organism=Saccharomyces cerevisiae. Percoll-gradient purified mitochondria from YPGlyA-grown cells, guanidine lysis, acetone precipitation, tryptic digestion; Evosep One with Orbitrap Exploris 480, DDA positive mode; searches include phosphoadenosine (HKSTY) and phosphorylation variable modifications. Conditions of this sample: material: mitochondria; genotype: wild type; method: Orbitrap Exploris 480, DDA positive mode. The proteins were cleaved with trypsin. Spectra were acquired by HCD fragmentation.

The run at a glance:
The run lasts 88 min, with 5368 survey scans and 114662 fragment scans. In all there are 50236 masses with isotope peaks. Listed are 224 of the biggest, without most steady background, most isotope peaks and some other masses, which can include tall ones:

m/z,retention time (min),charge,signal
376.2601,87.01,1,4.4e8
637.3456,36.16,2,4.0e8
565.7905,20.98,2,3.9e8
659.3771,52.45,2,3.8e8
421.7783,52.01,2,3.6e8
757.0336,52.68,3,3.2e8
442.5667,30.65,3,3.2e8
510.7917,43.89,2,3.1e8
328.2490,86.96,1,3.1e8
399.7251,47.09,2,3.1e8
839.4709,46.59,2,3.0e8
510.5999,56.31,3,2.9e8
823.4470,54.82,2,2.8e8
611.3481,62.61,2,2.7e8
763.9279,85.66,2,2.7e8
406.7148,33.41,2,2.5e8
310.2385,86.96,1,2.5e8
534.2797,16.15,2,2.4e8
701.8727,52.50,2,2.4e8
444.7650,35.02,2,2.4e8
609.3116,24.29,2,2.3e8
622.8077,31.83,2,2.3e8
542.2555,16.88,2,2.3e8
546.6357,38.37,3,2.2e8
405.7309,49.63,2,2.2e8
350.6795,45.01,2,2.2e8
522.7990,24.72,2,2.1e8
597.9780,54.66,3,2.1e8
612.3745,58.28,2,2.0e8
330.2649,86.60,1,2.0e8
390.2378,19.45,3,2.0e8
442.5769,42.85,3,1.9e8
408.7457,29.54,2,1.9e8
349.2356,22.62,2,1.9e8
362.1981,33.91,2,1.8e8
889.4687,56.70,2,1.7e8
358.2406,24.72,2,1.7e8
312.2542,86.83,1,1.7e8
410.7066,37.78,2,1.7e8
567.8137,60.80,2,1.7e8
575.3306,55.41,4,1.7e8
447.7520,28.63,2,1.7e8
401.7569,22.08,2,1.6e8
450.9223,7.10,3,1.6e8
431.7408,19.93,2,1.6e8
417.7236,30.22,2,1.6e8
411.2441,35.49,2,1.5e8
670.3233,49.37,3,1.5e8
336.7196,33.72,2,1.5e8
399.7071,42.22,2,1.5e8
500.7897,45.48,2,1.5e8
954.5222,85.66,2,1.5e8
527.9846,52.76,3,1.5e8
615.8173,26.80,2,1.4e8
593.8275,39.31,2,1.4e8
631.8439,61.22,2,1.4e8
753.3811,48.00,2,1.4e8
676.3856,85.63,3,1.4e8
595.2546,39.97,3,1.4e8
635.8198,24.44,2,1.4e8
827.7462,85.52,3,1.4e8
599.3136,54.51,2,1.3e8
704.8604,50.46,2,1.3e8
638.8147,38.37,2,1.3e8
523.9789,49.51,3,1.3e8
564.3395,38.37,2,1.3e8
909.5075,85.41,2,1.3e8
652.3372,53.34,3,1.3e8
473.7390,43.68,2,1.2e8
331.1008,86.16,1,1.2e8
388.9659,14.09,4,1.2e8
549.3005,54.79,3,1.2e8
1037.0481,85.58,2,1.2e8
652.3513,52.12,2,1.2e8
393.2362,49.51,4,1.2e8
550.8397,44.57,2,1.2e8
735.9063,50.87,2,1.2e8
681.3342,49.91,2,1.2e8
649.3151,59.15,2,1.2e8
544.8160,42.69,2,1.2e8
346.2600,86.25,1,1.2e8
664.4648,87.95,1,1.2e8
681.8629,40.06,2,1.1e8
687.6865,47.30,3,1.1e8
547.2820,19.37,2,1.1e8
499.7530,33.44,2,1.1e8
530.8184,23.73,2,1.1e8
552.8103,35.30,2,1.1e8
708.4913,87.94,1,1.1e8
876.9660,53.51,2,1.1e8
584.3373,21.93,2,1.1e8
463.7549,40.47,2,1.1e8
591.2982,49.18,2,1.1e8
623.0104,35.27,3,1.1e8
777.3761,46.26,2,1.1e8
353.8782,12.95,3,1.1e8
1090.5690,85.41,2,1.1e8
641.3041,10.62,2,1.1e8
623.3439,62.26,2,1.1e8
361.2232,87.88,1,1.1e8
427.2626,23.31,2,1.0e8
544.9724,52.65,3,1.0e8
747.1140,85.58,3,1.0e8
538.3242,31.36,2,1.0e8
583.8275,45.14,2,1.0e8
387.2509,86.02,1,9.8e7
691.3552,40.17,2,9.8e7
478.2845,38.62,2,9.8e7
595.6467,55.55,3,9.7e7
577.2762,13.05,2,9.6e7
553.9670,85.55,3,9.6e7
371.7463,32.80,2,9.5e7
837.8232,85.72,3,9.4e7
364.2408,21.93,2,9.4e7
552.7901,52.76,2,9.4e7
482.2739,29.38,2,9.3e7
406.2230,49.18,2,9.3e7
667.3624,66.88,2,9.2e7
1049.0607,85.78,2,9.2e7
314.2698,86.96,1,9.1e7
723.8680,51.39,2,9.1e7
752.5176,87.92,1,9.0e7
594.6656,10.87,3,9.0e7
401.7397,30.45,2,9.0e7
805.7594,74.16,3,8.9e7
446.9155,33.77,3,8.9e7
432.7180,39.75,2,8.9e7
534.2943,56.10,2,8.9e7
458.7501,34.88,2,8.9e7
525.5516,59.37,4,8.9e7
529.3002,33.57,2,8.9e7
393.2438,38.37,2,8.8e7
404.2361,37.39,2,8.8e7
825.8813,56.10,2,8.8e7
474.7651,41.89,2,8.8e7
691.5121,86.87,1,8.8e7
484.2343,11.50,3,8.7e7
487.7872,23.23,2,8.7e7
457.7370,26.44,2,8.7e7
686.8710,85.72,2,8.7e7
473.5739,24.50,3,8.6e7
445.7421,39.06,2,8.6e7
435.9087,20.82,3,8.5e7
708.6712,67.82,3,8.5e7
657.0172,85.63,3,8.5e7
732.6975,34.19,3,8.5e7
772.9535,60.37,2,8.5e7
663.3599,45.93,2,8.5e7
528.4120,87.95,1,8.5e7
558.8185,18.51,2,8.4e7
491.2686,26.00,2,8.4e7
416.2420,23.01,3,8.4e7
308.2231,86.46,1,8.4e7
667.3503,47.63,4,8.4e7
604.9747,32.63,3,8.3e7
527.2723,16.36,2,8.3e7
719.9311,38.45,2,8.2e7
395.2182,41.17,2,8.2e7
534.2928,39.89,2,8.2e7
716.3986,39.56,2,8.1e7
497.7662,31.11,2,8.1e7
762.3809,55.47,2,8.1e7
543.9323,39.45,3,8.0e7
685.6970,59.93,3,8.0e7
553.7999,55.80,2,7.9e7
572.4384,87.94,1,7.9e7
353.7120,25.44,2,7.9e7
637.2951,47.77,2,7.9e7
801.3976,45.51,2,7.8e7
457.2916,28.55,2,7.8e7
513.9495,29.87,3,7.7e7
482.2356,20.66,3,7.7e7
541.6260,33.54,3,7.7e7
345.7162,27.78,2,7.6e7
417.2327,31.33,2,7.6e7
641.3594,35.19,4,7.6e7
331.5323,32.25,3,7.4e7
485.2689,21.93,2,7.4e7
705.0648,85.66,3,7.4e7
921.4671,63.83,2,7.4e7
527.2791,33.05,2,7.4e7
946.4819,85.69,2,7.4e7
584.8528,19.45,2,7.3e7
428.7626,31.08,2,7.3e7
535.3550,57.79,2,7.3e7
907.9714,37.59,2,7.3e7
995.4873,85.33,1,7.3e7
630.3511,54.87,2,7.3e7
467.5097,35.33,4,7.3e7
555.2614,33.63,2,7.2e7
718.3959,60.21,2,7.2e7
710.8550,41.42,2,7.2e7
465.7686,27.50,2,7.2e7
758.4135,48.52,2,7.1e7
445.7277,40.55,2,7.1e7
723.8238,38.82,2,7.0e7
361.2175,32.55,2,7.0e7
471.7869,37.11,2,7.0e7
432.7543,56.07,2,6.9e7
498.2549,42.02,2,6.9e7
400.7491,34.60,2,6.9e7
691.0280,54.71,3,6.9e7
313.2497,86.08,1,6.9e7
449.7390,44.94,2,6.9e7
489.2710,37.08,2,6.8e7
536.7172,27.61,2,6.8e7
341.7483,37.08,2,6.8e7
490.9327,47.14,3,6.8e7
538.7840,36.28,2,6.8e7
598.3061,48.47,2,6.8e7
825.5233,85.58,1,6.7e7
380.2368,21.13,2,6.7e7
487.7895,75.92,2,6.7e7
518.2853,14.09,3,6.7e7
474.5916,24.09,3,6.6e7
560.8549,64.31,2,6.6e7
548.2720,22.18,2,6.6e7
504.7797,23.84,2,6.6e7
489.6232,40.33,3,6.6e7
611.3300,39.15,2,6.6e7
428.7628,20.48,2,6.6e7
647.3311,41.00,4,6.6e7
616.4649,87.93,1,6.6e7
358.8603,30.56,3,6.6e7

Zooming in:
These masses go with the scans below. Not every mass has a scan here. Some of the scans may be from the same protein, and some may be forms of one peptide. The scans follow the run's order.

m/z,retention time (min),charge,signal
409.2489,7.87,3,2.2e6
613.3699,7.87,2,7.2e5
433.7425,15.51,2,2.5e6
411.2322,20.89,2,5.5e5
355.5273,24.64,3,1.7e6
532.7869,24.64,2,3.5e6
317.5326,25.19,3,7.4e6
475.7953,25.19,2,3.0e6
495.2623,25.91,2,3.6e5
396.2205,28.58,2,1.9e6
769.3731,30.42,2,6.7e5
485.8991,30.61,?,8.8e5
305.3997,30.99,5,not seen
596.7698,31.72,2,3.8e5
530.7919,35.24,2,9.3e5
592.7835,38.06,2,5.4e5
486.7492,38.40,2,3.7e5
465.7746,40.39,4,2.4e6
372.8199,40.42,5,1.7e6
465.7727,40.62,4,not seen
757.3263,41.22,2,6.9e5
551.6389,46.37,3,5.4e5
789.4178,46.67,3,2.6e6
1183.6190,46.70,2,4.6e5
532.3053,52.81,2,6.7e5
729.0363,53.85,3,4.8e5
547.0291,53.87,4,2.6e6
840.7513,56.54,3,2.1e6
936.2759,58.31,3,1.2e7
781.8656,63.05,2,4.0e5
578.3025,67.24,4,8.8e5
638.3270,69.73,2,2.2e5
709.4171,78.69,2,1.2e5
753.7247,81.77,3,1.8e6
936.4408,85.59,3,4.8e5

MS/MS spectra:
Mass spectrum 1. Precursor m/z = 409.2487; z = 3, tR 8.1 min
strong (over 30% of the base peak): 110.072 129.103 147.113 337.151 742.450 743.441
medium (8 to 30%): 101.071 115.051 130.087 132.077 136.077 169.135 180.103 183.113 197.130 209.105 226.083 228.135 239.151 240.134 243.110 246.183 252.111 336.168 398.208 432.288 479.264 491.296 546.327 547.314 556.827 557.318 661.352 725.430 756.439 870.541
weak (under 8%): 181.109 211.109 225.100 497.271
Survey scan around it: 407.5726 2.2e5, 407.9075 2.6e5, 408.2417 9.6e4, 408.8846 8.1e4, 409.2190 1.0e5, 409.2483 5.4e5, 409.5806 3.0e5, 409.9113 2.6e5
Putative IDs:
* LNQKPVNSVVK 99%
From: NADH kinase POS5, mitochondrial (POS5, Q06892)
Fragment annotation: 147.113 = y1; 246.183 = y2; 432.288 = y4; 546.327 = y5; 742.450 = y7; 870.541 = y8; 556.827 = y10++; 228.135 = b2; 129.103 = y1-H2O; 130.087 = y1-NH3; 491.296 = y9-NH3++; 211.109 = b2-NH3; 398.208 = int. PVNS; 497.271 = int. PVNSV; 101.071 = Imm-Q

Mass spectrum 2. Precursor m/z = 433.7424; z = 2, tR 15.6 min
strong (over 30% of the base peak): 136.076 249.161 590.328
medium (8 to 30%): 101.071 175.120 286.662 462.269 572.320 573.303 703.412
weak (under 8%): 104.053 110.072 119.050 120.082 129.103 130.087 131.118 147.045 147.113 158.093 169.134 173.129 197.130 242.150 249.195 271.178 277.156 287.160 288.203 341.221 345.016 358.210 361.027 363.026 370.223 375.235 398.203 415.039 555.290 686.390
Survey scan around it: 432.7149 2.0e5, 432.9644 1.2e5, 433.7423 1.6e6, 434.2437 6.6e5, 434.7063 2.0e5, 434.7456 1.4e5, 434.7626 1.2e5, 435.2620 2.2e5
Putative IDs:
* YLQSSIR 99%
From: Methyltransferase OMS1, mitochondrial (OMS1, Q06668)
Fragment annotation: 175.120 = y1; 288.203 = y2; 375.235 = y3; 462.269 = y4; 590.328 = y5; 703.412 = y6; 277.156 = b2; 158.093 = y1-NH3; 271.178 = y2-NH3; 358.210 = y3-NH3; 572.320 = y5-H2O; 573.303 = y5-NH3; 286.662 = y5-H2O++; 686.390 = y6-NH3; 249.161 = a2; 242.150 = int. LQ; 101.071 = Imm-Q; 136.076 = Imm-Y

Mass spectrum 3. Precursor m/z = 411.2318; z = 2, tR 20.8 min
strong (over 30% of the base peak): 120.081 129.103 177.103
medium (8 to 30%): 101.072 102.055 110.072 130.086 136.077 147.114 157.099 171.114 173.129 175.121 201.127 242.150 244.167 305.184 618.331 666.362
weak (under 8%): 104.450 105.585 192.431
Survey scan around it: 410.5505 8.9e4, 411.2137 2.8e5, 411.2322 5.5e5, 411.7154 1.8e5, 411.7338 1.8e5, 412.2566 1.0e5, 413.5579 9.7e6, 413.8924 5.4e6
Putative IDs: none found

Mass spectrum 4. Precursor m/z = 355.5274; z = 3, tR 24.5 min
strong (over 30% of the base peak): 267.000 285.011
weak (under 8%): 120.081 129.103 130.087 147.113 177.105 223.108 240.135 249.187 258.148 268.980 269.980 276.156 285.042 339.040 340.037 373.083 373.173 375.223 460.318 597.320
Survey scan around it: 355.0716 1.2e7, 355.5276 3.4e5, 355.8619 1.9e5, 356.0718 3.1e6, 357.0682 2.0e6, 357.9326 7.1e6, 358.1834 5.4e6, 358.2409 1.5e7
Putative IDs:
* KDELGFVEK 90%
From: Methyltransferase OMS1, mitochondrial (OMS1, Q06668)
Fragment annotation: 147.113 = y1; 276.156 = y2; 375.223 = y3; 373.173 = b3; 129.103 = y1-H2O; 130.087 = y1-NH3; 258.148 = y2-H2O; 120.081 = Imm-F

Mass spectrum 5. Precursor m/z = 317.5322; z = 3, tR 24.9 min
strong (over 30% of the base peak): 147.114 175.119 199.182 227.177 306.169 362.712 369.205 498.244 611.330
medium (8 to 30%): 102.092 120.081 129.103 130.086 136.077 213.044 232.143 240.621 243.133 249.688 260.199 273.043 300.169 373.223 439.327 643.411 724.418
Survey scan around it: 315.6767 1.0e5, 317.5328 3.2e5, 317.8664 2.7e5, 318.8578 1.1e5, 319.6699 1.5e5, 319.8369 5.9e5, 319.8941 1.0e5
Putative IDs:
* IILLEHGR 99%
From: Methyltransferase OMS1, mitochondrial (OMS1, Q06668)
Fragment annotation: 175.119 = y1; 232.143 = y2; 369.205 = y3; 498.244 = y4; 611.330 = y5; 306.169 = y5++; 724.418 = y6; 362.712 = y6++; 227.177 = b2; 240.621 = y4-H2O++; 199.182 = a2

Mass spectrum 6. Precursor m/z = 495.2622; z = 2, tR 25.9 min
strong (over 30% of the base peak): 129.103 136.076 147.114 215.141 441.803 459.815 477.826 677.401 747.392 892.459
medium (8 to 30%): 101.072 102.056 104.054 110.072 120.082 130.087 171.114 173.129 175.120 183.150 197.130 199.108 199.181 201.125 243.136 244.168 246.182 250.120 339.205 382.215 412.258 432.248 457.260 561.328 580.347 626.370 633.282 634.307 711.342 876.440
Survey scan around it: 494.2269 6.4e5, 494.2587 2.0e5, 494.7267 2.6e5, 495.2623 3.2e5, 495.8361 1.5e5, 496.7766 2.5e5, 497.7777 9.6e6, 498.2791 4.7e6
Putative IDs:
* IEADLSDVK 99%
From: Putative ATP-dependent helicase IRC3 (IRC3, Q06683)
Fragment annotation: 147.114 = y1; 246.182 = y2; 561.328 = y5; 747.392 = y7; 876.440 = y8; 243.136 = b2; 129.103 = y1-H2O; 130.087 = y1-NH3; 215.141 = a2; 102.056 = Imm-E

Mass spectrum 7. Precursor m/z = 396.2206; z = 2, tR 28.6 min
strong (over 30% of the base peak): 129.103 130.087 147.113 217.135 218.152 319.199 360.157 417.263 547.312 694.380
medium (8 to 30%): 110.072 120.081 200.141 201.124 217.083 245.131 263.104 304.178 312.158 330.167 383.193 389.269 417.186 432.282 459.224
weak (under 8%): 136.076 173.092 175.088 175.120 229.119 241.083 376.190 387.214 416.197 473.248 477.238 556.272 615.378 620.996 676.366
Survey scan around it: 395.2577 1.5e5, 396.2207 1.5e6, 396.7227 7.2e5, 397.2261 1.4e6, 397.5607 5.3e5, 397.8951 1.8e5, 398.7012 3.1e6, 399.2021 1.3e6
Putative IDs:
* PFDITAK 99%
From: Flavohemoprotein (YHB1, P39676)
Fragment annotation: 147.113 = y1; 218.152 = y2; 319.199 = y3; 432.282 = y4; 547.312 = y5; 694.380 = y6; 245.131 = b2; 360.157 = b3; 473.248 = b4; 129.103 = y1-H2O; 130.087 = y1-NH3; 200.141 = y2-H2O; 201.124 = y2-NH3; 676.366 = y6-H2O; 217.135 = a2; 387.214 = prec-H2O++; 173.092 = int. TA; 229.119 = int. DI; 263.104 = int. FD; 312.158 = int. DIT-H2O; 330.167 = int. DIT; 376.190 = int. FDI; 477.238 = int. FDIT; 120.081 = Imm-F

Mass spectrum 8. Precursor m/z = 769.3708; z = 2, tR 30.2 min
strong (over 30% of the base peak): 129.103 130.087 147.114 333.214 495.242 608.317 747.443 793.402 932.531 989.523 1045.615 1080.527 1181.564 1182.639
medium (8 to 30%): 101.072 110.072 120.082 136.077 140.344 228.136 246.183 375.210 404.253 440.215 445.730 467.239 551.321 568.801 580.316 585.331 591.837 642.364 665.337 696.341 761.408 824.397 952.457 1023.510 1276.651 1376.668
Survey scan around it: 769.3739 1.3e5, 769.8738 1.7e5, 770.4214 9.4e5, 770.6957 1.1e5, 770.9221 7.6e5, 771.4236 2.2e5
Putative IDs:
* LGGETGAQQFSSPMK 99%
From: Mitochondrial inner membrane protein OXA1 (OXA1, P39952)
Fragment annotation: 147.114 = y1; 375.210 = y3; 696.341 = y6; 824.397 = y7; 952.457 = y8; 1023.510 = y9; 1080.527 = y10; 1181.564 = y11; 228.136 = b3; 129.103 = y1-H2O; 130.087 = y1-NH3; 440.215 = b5-H2O; 101.072 = Imm-Q; 120.082 = Imm-F

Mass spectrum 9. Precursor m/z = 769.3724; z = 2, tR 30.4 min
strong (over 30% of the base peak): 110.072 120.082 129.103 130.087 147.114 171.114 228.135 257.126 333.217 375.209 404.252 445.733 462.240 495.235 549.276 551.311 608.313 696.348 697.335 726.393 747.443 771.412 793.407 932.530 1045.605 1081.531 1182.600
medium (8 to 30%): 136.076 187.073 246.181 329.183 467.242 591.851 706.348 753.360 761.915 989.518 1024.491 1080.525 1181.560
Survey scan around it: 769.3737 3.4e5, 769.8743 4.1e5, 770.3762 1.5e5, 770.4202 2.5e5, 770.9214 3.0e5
Same precursor as scan 8 and at about the same time. Shared peaks include scan 8's b3, y1, y3, y6, y10 and y11.
Putative IDs:
* LGGETGAQQFSSPMK 99%
From: Mitochondrial inner membrane protein OXA1 (OXA1, P39952)
Fragment annotation: 147.114 = y1; 375.209 = y3; 462.240 = y4; 549.276 = y5; 696.348 = y6; 1080.525 = y10; 1181.560 = y11; 171.114 = b2; 228.135 = b3; 129.103 = y1-H2O; 130.087 = y1-NH3; 257.126 = int. GAQ; 120.082 = Imm-F

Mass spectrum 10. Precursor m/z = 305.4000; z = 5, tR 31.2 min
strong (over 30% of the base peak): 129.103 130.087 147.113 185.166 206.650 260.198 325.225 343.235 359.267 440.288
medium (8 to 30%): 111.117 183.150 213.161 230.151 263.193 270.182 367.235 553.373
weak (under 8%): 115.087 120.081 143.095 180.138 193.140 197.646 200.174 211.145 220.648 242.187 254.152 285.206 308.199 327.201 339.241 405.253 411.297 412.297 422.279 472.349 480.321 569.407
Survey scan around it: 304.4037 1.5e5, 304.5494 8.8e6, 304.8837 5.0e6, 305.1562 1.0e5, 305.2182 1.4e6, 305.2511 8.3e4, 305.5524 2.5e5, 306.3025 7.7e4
Putative IDs: none found
Seems to contain ions of: TKLPIVIK (3+), giving 147.113 = y1; 230.151 = b2; 260.198 = y2; 343.235 = b3; 359.267 = y3; 440.288 = b4; 472.349 = y4; 553.373 = b5

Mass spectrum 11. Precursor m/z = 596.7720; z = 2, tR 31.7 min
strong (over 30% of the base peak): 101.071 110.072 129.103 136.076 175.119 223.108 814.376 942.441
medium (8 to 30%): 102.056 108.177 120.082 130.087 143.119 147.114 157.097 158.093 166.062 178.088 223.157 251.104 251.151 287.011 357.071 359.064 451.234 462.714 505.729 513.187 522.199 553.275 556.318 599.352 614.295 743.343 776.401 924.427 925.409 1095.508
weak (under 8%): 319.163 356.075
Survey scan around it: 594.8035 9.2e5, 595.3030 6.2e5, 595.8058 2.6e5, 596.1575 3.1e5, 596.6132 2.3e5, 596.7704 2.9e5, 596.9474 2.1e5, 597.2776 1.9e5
Putative IDs:
* SYQAEYFER 99%
From: Peroxisomal coenzyme A diphosphatase 1, peroxisomal (PCD1, Q12524)
Fragment annotation: 175.119 = y1; 451.234 = y3; 614.295 = y4; 743.343 = y5; 814.376 = y6; 942.441 = y7; 251.104 = b2; 158.093 = y1-NH3; 924.427 = y7-H2O; 925.409 = y7-NH3; 462.714 = y7-H2O++; 223.108 = a2; 101.071 = Imm-Q; 102.056 = Imm-E; 120.082 = Imm-F; 136.076 = Imm-Y

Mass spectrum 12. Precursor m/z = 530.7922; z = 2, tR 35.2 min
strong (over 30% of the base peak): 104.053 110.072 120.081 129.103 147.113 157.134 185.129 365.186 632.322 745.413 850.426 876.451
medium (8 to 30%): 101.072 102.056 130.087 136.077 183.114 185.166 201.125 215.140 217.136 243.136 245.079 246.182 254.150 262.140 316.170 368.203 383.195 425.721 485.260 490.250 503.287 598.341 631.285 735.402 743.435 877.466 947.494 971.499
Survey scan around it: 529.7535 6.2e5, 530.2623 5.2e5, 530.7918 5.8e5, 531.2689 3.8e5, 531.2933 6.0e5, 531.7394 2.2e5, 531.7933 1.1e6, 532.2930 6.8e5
Putative IDs:
* LAMLEEQVK 99%
From: Flavohemoprotein (YHB1, P39676)
Fragment annotation: 147.113 = y1; 246.182 = y2; 503.287 = y4; 632.322 = y5; 745.413 = y6; 876.451 = y7; 947.494 = y8; 185.129 = b2; 316.170 = b3; 129.103 = y1-H2O; 130.087 = y1-NH3; 157.134 = a2; 215.140 = int. LE-CO; 243.136 = int. LE; 101.072 = Imm-Q; 102.056 = Imm-E; 104.053 = Imm-M

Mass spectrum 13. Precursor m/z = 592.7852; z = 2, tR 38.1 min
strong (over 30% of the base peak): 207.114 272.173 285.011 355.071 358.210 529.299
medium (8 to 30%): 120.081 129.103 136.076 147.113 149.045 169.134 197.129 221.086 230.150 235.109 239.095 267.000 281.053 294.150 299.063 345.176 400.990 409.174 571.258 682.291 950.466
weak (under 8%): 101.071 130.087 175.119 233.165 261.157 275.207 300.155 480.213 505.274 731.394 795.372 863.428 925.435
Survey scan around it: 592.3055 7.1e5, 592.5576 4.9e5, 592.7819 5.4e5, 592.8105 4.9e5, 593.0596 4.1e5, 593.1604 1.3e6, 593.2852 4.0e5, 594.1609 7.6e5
Putative IDs:
* SFSGDVSFPGGK 99%
From: Peroxisomal coenzyme A diphosphatase 1, peroxisomal (PCD1, Q12524)
Fragment annotation: 147.113 = y1; 261.157 = y3; 358.210 = y4; 505.274 = y5; 863.428 = y9; 950.466 = y10; 235.109 = b2; 129.103 = y1-H2O; 130.087 = y1-NH3; 207.114 = a2; 120.081 = Imm-F

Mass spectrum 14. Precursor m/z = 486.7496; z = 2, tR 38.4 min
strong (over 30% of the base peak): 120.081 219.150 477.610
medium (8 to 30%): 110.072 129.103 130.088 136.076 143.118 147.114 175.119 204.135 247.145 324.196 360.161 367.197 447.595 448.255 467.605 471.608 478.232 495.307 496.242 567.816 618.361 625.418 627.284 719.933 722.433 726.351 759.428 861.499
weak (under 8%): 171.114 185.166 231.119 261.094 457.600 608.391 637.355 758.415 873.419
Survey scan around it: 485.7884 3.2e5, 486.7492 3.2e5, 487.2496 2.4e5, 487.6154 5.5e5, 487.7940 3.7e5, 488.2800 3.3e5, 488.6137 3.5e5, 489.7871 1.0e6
Putative IDs:
* VFVMEYGK 99%
From: Glycerophosphoinositol transporter 1 (GIT1, P25346)
Fragment annotation: 147.114 = y1; 204.135 = y2; 367.197 = y3; 496.242 = y4; 627.284 = y5; 726.351 = y6; 873.419 = y7; 247.145 = b2; 129.103 = y1-H2O; 130.088 = y1-NH3; 219.150 = a2; 478.232 = prec-NH3++; 231.119 = int. VM; 261.094 = int. ME; 360.161 = int. VME; 120.081 = Imm-F; 136.076 = Imm-Y

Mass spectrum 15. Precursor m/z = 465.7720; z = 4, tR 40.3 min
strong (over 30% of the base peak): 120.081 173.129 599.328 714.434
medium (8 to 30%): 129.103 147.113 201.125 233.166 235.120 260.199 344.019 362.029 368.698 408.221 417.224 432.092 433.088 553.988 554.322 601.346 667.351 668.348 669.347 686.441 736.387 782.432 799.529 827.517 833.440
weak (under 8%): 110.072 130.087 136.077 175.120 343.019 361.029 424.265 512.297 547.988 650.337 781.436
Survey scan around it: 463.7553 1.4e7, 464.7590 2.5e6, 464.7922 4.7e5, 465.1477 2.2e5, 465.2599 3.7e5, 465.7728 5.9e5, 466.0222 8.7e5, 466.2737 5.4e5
Putative IDs:
* SLSFRPLILPHSSHIR 90%
From: NADH kinase POS5, mitochondrial (POS5, Q06892)
Fragment annotation: 175.120 = y1; 512.297 = y4; 599.328 = y5; 736.387 = y6; 368.698 = y6++; 833.440 = y7; 417.224 = y7++; 553.988 = y14+++; 201.125 = b2; 408.221 = y7-H2O++; 173.129 = a2; 235.120 = int. PH; 110.072 = Imm-H; 120.081 = Imm-F; 554.322 = y14+++ isotope

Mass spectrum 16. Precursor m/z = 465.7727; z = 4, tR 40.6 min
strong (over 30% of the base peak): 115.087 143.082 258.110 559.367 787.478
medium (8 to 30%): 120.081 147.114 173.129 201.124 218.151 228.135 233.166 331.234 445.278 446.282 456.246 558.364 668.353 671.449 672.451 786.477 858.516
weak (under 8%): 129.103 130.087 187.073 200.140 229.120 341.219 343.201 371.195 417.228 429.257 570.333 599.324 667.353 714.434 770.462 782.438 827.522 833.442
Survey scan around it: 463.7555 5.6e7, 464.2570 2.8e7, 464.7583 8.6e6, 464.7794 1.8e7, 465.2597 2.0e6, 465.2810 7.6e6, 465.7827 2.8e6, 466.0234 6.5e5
Same precursor as scan 15 and at about the same time. Recurring here: that scan's b2, y5, y7 and y7++.
Putative IDs:
* SLSFRPLILPHSSHIR 60%
From: NADH kinase POS5, mitochondrial (POS5, Q06892), if the peptide is right
Fragment annotation: 599.324 = y5; 833.442 = y7; 417.228 = y7++; 201.124 = b2; 173.129 = a2; 120.081 = Imm-F

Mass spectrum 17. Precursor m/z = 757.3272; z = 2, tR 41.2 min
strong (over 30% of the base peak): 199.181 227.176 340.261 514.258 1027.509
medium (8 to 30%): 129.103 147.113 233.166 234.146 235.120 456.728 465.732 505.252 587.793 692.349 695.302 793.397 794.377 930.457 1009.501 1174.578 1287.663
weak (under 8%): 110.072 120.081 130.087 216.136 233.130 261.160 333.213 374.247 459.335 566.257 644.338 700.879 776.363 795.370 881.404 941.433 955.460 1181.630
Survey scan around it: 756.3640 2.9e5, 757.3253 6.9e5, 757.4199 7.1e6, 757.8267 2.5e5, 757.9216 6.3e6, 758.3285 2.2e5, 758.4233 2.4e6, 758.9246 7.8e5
Putative IDs:
* SSPYFTYEM[Oxidation]MNK 40%
* SSPYFTYEMM[Oxidation]NK 20%
Localization is not certain.
From: MIOREX complex component 2 (COQ11, Q05892), if the peptide is right
Fragment annotation (best match): 147.113 = y1; 261.160 = y2; 129.103 = y1-H2O; 130.087 = y1-NH3; 120.081 = Imm-F

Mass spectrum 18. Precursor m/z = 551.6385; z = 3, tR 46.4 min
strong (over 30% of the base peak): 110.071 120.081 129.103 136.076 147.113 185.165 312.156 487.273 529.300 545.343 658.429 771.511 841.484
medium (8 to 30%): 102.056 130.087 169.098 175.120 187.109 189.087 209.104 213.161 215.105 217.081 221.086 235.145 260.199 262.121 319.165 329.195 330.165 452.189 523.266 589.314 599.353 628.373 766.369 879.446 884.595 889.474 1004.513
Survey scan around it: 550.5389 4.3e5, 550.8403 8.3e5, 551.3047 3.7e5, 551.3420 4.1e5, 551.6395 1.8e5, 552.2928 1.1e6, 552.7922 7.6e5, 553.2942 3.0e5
Putative IDs: no peptide assigned

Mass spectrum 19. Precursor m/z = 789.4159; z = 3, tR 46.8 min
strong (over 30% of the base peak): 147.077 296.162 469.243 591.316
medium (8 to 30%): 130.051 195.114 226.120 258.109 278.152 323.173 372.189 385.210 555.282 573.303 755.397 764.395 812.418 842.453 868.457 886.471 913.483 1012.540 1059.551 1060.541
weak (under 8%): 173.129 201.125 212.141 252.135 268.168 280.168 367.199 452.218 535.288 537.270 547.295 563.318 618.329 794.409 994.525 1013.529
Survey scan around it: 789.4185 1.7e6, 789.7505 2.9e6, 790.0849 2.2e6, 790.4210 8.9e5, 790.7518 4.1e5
Putative IDs:
* VTPSLSSTPAAPPTPPTPPTPPQQ 90%
From: Protein ECM19 (ECM19, Q06011)
Fragment annotation: 147.077 = y1; 372.189 = y3; 469.243 = y4; 764.395 = y7; 1059.551 = y10; 201.125 = b2; 385.210 = b4; 1012.540 = b11; 130.051 = y1-NH3; 258.109 = y2-NH3; 452.218 = y4-NH3; 280.168 = b3-H2O; 367.199 = b4-H2O; 755.397 = b8-H2O; 994.525 = b11-H2O; 173.129 = a2; 195.114 = int. PP; 226.120 = int. PQ; 278.152 = int. PPT-H2O; 296.162 = int. PPT; 323.173 = int. PPQ; 535.288 = int. PAAPPT; 591.316 = int. PPTPPT; 618.329 = int. PPTPPQ

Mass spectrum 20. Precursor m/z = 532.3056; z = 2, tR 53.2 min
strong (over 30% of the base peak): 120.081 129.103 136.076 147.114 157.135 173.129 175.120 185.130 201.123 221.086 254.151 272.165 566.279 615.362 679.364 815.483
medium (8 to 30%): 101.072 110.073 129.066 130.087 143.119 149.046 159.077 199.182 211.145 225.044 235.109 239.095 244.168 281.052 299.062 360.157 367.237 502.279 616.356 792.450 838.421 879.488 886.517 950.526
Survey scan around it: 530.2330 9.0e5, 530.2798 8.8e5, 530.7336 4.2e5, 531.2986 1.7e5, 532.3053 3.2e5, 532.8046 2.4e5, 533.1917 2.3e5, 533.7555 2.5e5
Putative IDs:
* LASILFM[Oxidation]PR 99%
From: UPF0744 protein YSC83 (YSC83, P32792)
Fragment annotation: 175.120 = y1; 566.279 = y4; 679.364 = y5; 792.450 = y6; 879.488 = y7; 950.526 = y8; 185.130 = b2; 272.165 = b3; 502.279 = y4-CH4SO; 615.362 = y5-CH4SO; 815.483 = y7-CH4SO; 886.517 = y8-CH4SO; 254.151 = b3-H2O; 367.237 = b4-H2O; 157.135 = a2; 244.168 = a3; 159.077 = int. AS; 173.129 = int. SI-CO; 201.123 = int. SI; 120.081 = Imm-F

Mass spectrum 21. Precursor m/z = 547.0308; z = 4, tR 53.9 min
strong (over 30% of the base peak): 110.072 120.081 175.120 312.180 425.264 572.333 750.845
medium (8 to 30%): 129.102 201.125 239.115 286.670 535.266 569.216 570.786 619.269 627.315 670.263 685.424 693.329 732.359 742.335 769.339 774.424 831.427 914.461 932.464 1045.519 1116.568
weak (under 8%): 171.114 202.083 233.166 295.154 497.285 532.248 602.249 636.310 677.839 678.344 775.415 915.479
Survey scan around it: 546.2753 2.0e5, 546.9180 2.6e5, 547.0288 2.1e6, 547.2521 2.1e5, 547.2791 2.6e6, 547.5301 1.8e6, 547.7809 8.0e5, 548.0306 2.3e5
Putative IDs:
* KDSNSSIVTHAMNDIFLHR 99%
From: NADH kinase POS5, mitochondrial (POS5, Q06892)
Fragment annotation: 175.120 = y1; 312.180 = y2; 425.264 = y3; 572.333 = y4; 286.670 = y4++; 685.424 = y5; 1045.519 = y8; 1116.568 = y9; 627.315 = y10++; 677.839 = y11++; 619.269 = b6; 732.359 = b7; 831.427 = b8; 932.464 = b9; 535.266 = b10++; 570.786 = b11++; 636.310 = b12++; 693.329 = b13++; 750.845 = b14++; 295.154 = y2-NH3; 775.415 = y13-NH3++; 602.249 = b6-NH3; 914.461 = b9-H2O; 742.335 = b14-NH3++; 201.125 = int. SI; 202.083 = int. SN; 239.115 = int. TH; 110.072 = Imm-H; 120.081 = Imm-F; 678.344 = y11++ isotope

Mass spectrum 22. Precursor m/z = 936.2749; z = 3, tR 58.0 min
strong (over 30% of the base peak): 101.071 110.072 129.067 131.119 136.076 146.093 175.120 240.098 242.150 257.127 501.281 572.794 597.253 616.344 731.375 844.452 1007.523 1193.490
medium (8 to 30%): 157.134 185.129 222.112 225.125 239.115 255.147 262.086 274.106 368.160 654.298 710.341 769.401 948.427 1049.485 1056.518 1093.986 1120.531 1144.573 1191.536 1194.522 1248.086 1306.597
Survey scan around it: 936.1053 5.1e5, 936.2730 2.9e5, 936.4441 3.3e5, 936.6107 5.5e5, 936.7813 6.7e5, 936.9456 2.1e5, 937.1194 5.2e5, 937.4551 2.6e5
Putative IDs: no peptide assigned

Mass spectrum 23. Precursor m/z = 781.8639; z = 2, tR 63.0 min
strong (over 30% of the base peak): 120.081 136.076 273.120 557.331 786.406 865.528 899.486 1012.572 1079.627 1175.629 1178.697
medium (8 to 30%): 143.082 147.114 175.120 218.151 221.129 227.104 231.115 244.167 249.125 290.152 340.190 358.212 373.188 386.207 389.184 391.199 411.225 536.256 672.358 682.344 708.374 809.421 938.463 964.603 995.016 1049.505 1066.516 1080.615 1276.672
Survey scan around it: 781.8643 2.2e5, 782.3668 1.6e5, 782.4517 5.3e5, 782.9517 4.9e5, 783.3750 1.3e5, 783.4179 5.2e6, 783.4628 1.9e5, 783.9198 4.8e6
Putative IDs:
* ADYFQETFESVAR 90%
From: Peroxisomal coenzyme A diphosphatase 1, peroxisomal (PCD1, Q12524)
Fragment annotation: 175.120 = y1; 708.374 = y6; 809.421 = y7; 938.463 = y8; 1066.516 = y9; 1049.505 = y9-NH3; 120.081 = Imm-F; 136.076 = Imm-Y

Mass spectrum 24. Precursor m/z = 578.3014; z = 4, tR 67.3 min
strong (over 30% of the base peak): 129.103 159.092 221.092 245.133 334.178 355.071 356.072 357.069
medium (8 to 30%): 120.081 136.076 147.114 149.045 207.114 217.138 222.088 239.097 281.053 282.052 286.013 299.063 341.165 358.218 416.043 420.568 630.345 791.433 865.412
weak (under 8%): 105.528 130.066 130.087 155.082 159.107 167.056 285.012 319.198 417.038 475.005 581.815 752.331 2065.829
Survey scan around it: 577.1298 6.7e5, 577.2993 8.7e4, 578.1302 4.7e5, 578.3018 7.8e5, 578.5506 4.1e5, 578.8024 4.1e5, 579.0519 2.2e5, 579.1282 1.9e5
Putative IDs:
* KMYEEALWPGWKPFDITAK 90%
From: Flavohemoprotein (YHB1, P39676)
Fragment annotation: 147.114 = y1; 319.198 = y3; 791.433 = y7; 581.815 = y10++; 630.345 = y11++; 420.568 = y11+++; 752.331 = b6; 865.412 = b7; 129.103 = y1-H2O; 130.087 = y1-NH3; 341.165 = int. WPG; 120.081 = Imm-F; 136.076 = Imm-Y; 159.092 = Imm-W

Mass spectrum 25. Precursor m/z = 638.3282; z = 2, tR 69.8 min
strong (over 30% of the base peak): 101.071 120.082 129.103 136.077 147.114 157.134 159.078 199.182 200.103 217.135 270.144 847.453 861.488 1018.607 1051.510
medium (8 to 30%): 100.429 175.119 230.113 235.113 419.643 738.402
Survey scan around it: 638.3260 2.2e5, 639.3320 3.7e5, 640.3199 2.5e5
Putative IDs: no peptide assigned

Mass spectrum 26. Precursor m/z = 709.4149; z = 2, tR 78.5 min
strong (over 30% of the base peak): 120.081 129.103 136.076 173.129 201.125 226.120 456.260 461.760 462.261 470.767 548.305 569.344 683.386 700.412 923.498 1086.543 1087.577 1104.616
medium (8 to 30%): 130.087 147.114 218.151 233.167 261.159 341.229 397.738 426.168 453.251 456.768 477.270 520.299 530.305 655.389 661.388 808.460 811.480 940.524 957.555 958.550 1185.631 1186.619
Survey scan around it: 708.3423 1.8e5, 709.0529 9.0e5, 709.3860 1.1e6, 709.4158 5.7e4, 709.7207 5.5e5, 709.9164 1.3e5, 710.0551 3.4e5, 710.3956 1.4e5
Putative IDs:
* TVIFSNLINQLR 90%
From: Putative ATP-dependent helicase IRC3 (IRC3, Q06683)
Fragment annotation: 530.305 = y4; 957.555 = y8; 1104.616 = y9; 201.125 = b2; 548.305 = b5; 940.524 = y8-NH3; 470.767 = y8-NH3++; 1087.577 = y9-NH3; 173.129 = a2; 700.412 = prec-H2O++; 120.081 = Imm-F; 958.550 = y8 isotope
Apparently also in the isolation window: RAIDLNKEVYDFLASATAK (3+), giving 147.114 = y1; 218.151 = y2; 341.229 = b3; 456.260 = b4; 477.270 = y5; 569.344 = b5; 661.388 = y7; 683.386 = b6; 808.460 = y8; 811.480 = b7; 1086.543 = y10

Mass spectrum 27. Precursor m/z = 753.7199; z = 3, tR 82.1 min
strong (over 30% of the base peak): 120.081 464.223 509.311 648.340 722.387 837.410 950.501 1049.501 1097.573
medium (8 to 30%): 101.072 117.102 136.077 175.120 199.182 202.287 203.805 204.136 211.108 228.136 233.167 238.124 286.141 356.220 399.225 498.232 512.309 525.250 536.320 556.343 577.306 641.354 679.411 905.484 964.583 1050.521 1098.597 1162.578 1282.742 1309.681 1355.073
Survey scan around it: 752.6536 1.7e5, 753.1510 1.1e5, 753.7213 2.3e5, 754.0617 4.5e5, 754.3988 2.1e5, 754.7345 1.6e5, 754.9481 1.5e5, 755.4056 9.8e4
Putative IDs:
* GNSPHLTNLDIFIDGEFLTR 90%
From: NADH kinase POS5, mitochondrial (POS5, Q06892)
Fragment annotation: 175.120 = y1; 536.320 = y4; 722.387 = y6; 837.410 = y7; 950.501 = y8; 1097.573 = y9; 1049.501 = b10; 525.250 = b10++; 1162.578 = b11; 648.340 = y5-NH3; 228.136 = int. NL; 286.141 = int. IDG; 120.081 = Imm-F

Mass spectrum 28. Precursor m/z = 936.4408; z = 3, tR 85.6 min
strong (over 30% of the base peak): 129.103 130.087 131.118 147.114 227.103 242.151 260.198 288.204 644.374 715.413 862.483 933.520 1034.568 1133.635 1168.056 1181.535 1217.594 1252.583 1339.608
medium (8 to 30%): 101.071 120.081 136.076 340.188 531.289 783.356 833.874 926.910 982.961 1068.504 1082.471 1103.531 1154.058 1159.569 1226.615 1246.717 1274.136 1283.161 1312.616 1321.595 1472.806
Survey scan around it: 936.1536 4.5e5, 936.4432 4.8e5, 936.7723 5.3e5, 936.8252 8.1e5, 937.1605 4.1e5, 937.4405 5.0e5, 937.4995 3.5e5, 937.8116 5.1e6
Putative IDs:
* KEEQQNNQATAGEHDASITRSSLDR and a sodium ion in place of a proton (+21.982 Da), position not fixed by the fragments 40%
From: Serine/threonine-protein kinase YPK1 (YPK1, P12688), if the peptide is right
Fragment annotation: 1034.568 = y9; 783.356 = b14++; 101.071 = Imm-Q

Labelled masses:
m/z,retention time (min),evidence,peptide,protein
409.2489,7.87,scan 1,LNQKPVNSVVK,POS5
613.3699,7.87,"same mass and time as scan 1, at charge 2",LNQKPVNSVVK,POS5
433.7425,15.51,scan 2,YLQSSIR,OMS1
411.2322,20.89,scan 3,unknown,-
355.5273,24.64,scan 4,KDELGFVEK,OMS1
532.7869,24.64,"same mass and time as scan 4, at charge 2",KDELGFVEK,OMS1
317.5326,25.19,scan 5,IILLEHGR,OMS1
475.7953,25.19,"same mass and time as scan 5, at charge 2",IILLEHGR,OMS1
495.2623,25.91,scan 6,IEADLSDVK,IRC3
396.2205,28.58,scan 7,PFDITAK,YHB1
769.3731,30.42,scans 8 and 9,LGGETGAQQFSSPMK,OXA1
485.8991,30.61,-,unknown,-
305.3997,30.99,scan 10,unknown,-
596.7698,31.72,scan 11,SYQAEYFER,PCD1
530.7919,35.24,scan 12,LAMLEEQVK,YHB1
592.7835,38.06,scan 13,SFSGDVSFPGGK,PCD1
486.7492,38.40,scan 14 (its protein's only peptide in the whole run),VFVMEYGK,GIT1 (rests on one peptide)
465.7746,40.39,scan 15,SLSFRPLILPHSSHIR,POS5
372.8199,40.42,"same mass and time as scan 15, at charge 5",SLSFRPLILPHSSHIR,POS5
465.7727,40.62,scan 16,SLSFRPLILPHSSHIR (uncertain),"POS5, if the peptide is right"
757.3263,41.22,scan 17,SSPYFTYEM[Oxidation]MNK (only a guess),"COQ11, if the peptide is right"
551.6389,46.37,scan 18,unknown,-
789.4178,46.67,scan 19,VTPSLSSTPAAPPTPPTPPTPPQQ,ECM19
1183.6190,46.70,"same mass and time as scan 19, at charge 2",VTPSLSSTPAAPPTPPTPPTPPQQ,ECM19
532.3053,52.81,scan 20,LASILFM[Oxidation]PR,YSC83
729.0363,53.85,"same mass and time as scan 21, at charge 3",KDSNSSIVTHAMNDIFLHR,POS5
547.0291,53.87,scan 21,KDSNSSIVTHAMNDIFLHR,POS5
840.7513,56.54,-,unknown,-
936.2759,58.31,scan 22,unknown,-
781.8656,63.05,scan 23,ADYFQETFESVAR,PCD1
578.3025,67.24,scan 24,KMYEEALWPGWKPFDITAK,YHB1
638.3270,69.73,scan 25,unknown,-
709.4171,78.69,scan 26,TVIFSNLINQLR,IRC3
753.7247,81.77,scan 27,GNSPHLTNLDIFIDGEFLTR,POS5
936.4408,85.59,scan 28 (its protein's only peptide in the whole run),"KEEQQNNQATAGEHDASITRSSLDR, carrying a sodium ion in place of a proton (+21.982 Da) at an undetermined site (only a guess)","YPK1, if the peptide is right (rests on one peptide)"

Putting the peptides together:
- Scans 1, 15, 21 and 27: 4 peptides of NADH kinase POS5, mitochondrial (POS5, Q06892). These scans cover residues 214-252, 294-309 and 316-326 of its 414 residues. Scan 16 may belong here too.
- Scans 2, 4 and 5: 3 peptides of Methyltransferase OMS1, mitochondrial (OMS1, Q06668). These scans cover residues 357-364 and 429-444 of its 471 residues.
- Scans 6 and 26: 2 peptides of Putative ATP-dependent helicase IRC3 (IRC3, Q06683). These scans cover residues 66-77 and 233-241 of its 689 residues.
- Scans 7, 12 and 24: 3 peptides of Flavohemoprotein (YHB1, P39676). These scans cover residues 139-157 and 288-296 of its 399 residues.
- Scans 11, 13 and 23: 3 peptides of Peroxisomal coenzyme A diphosphatase 1, peroxisomal (PCD1, Q12524). These scans cover residues 67-91 and 195-203 of its 340 residues.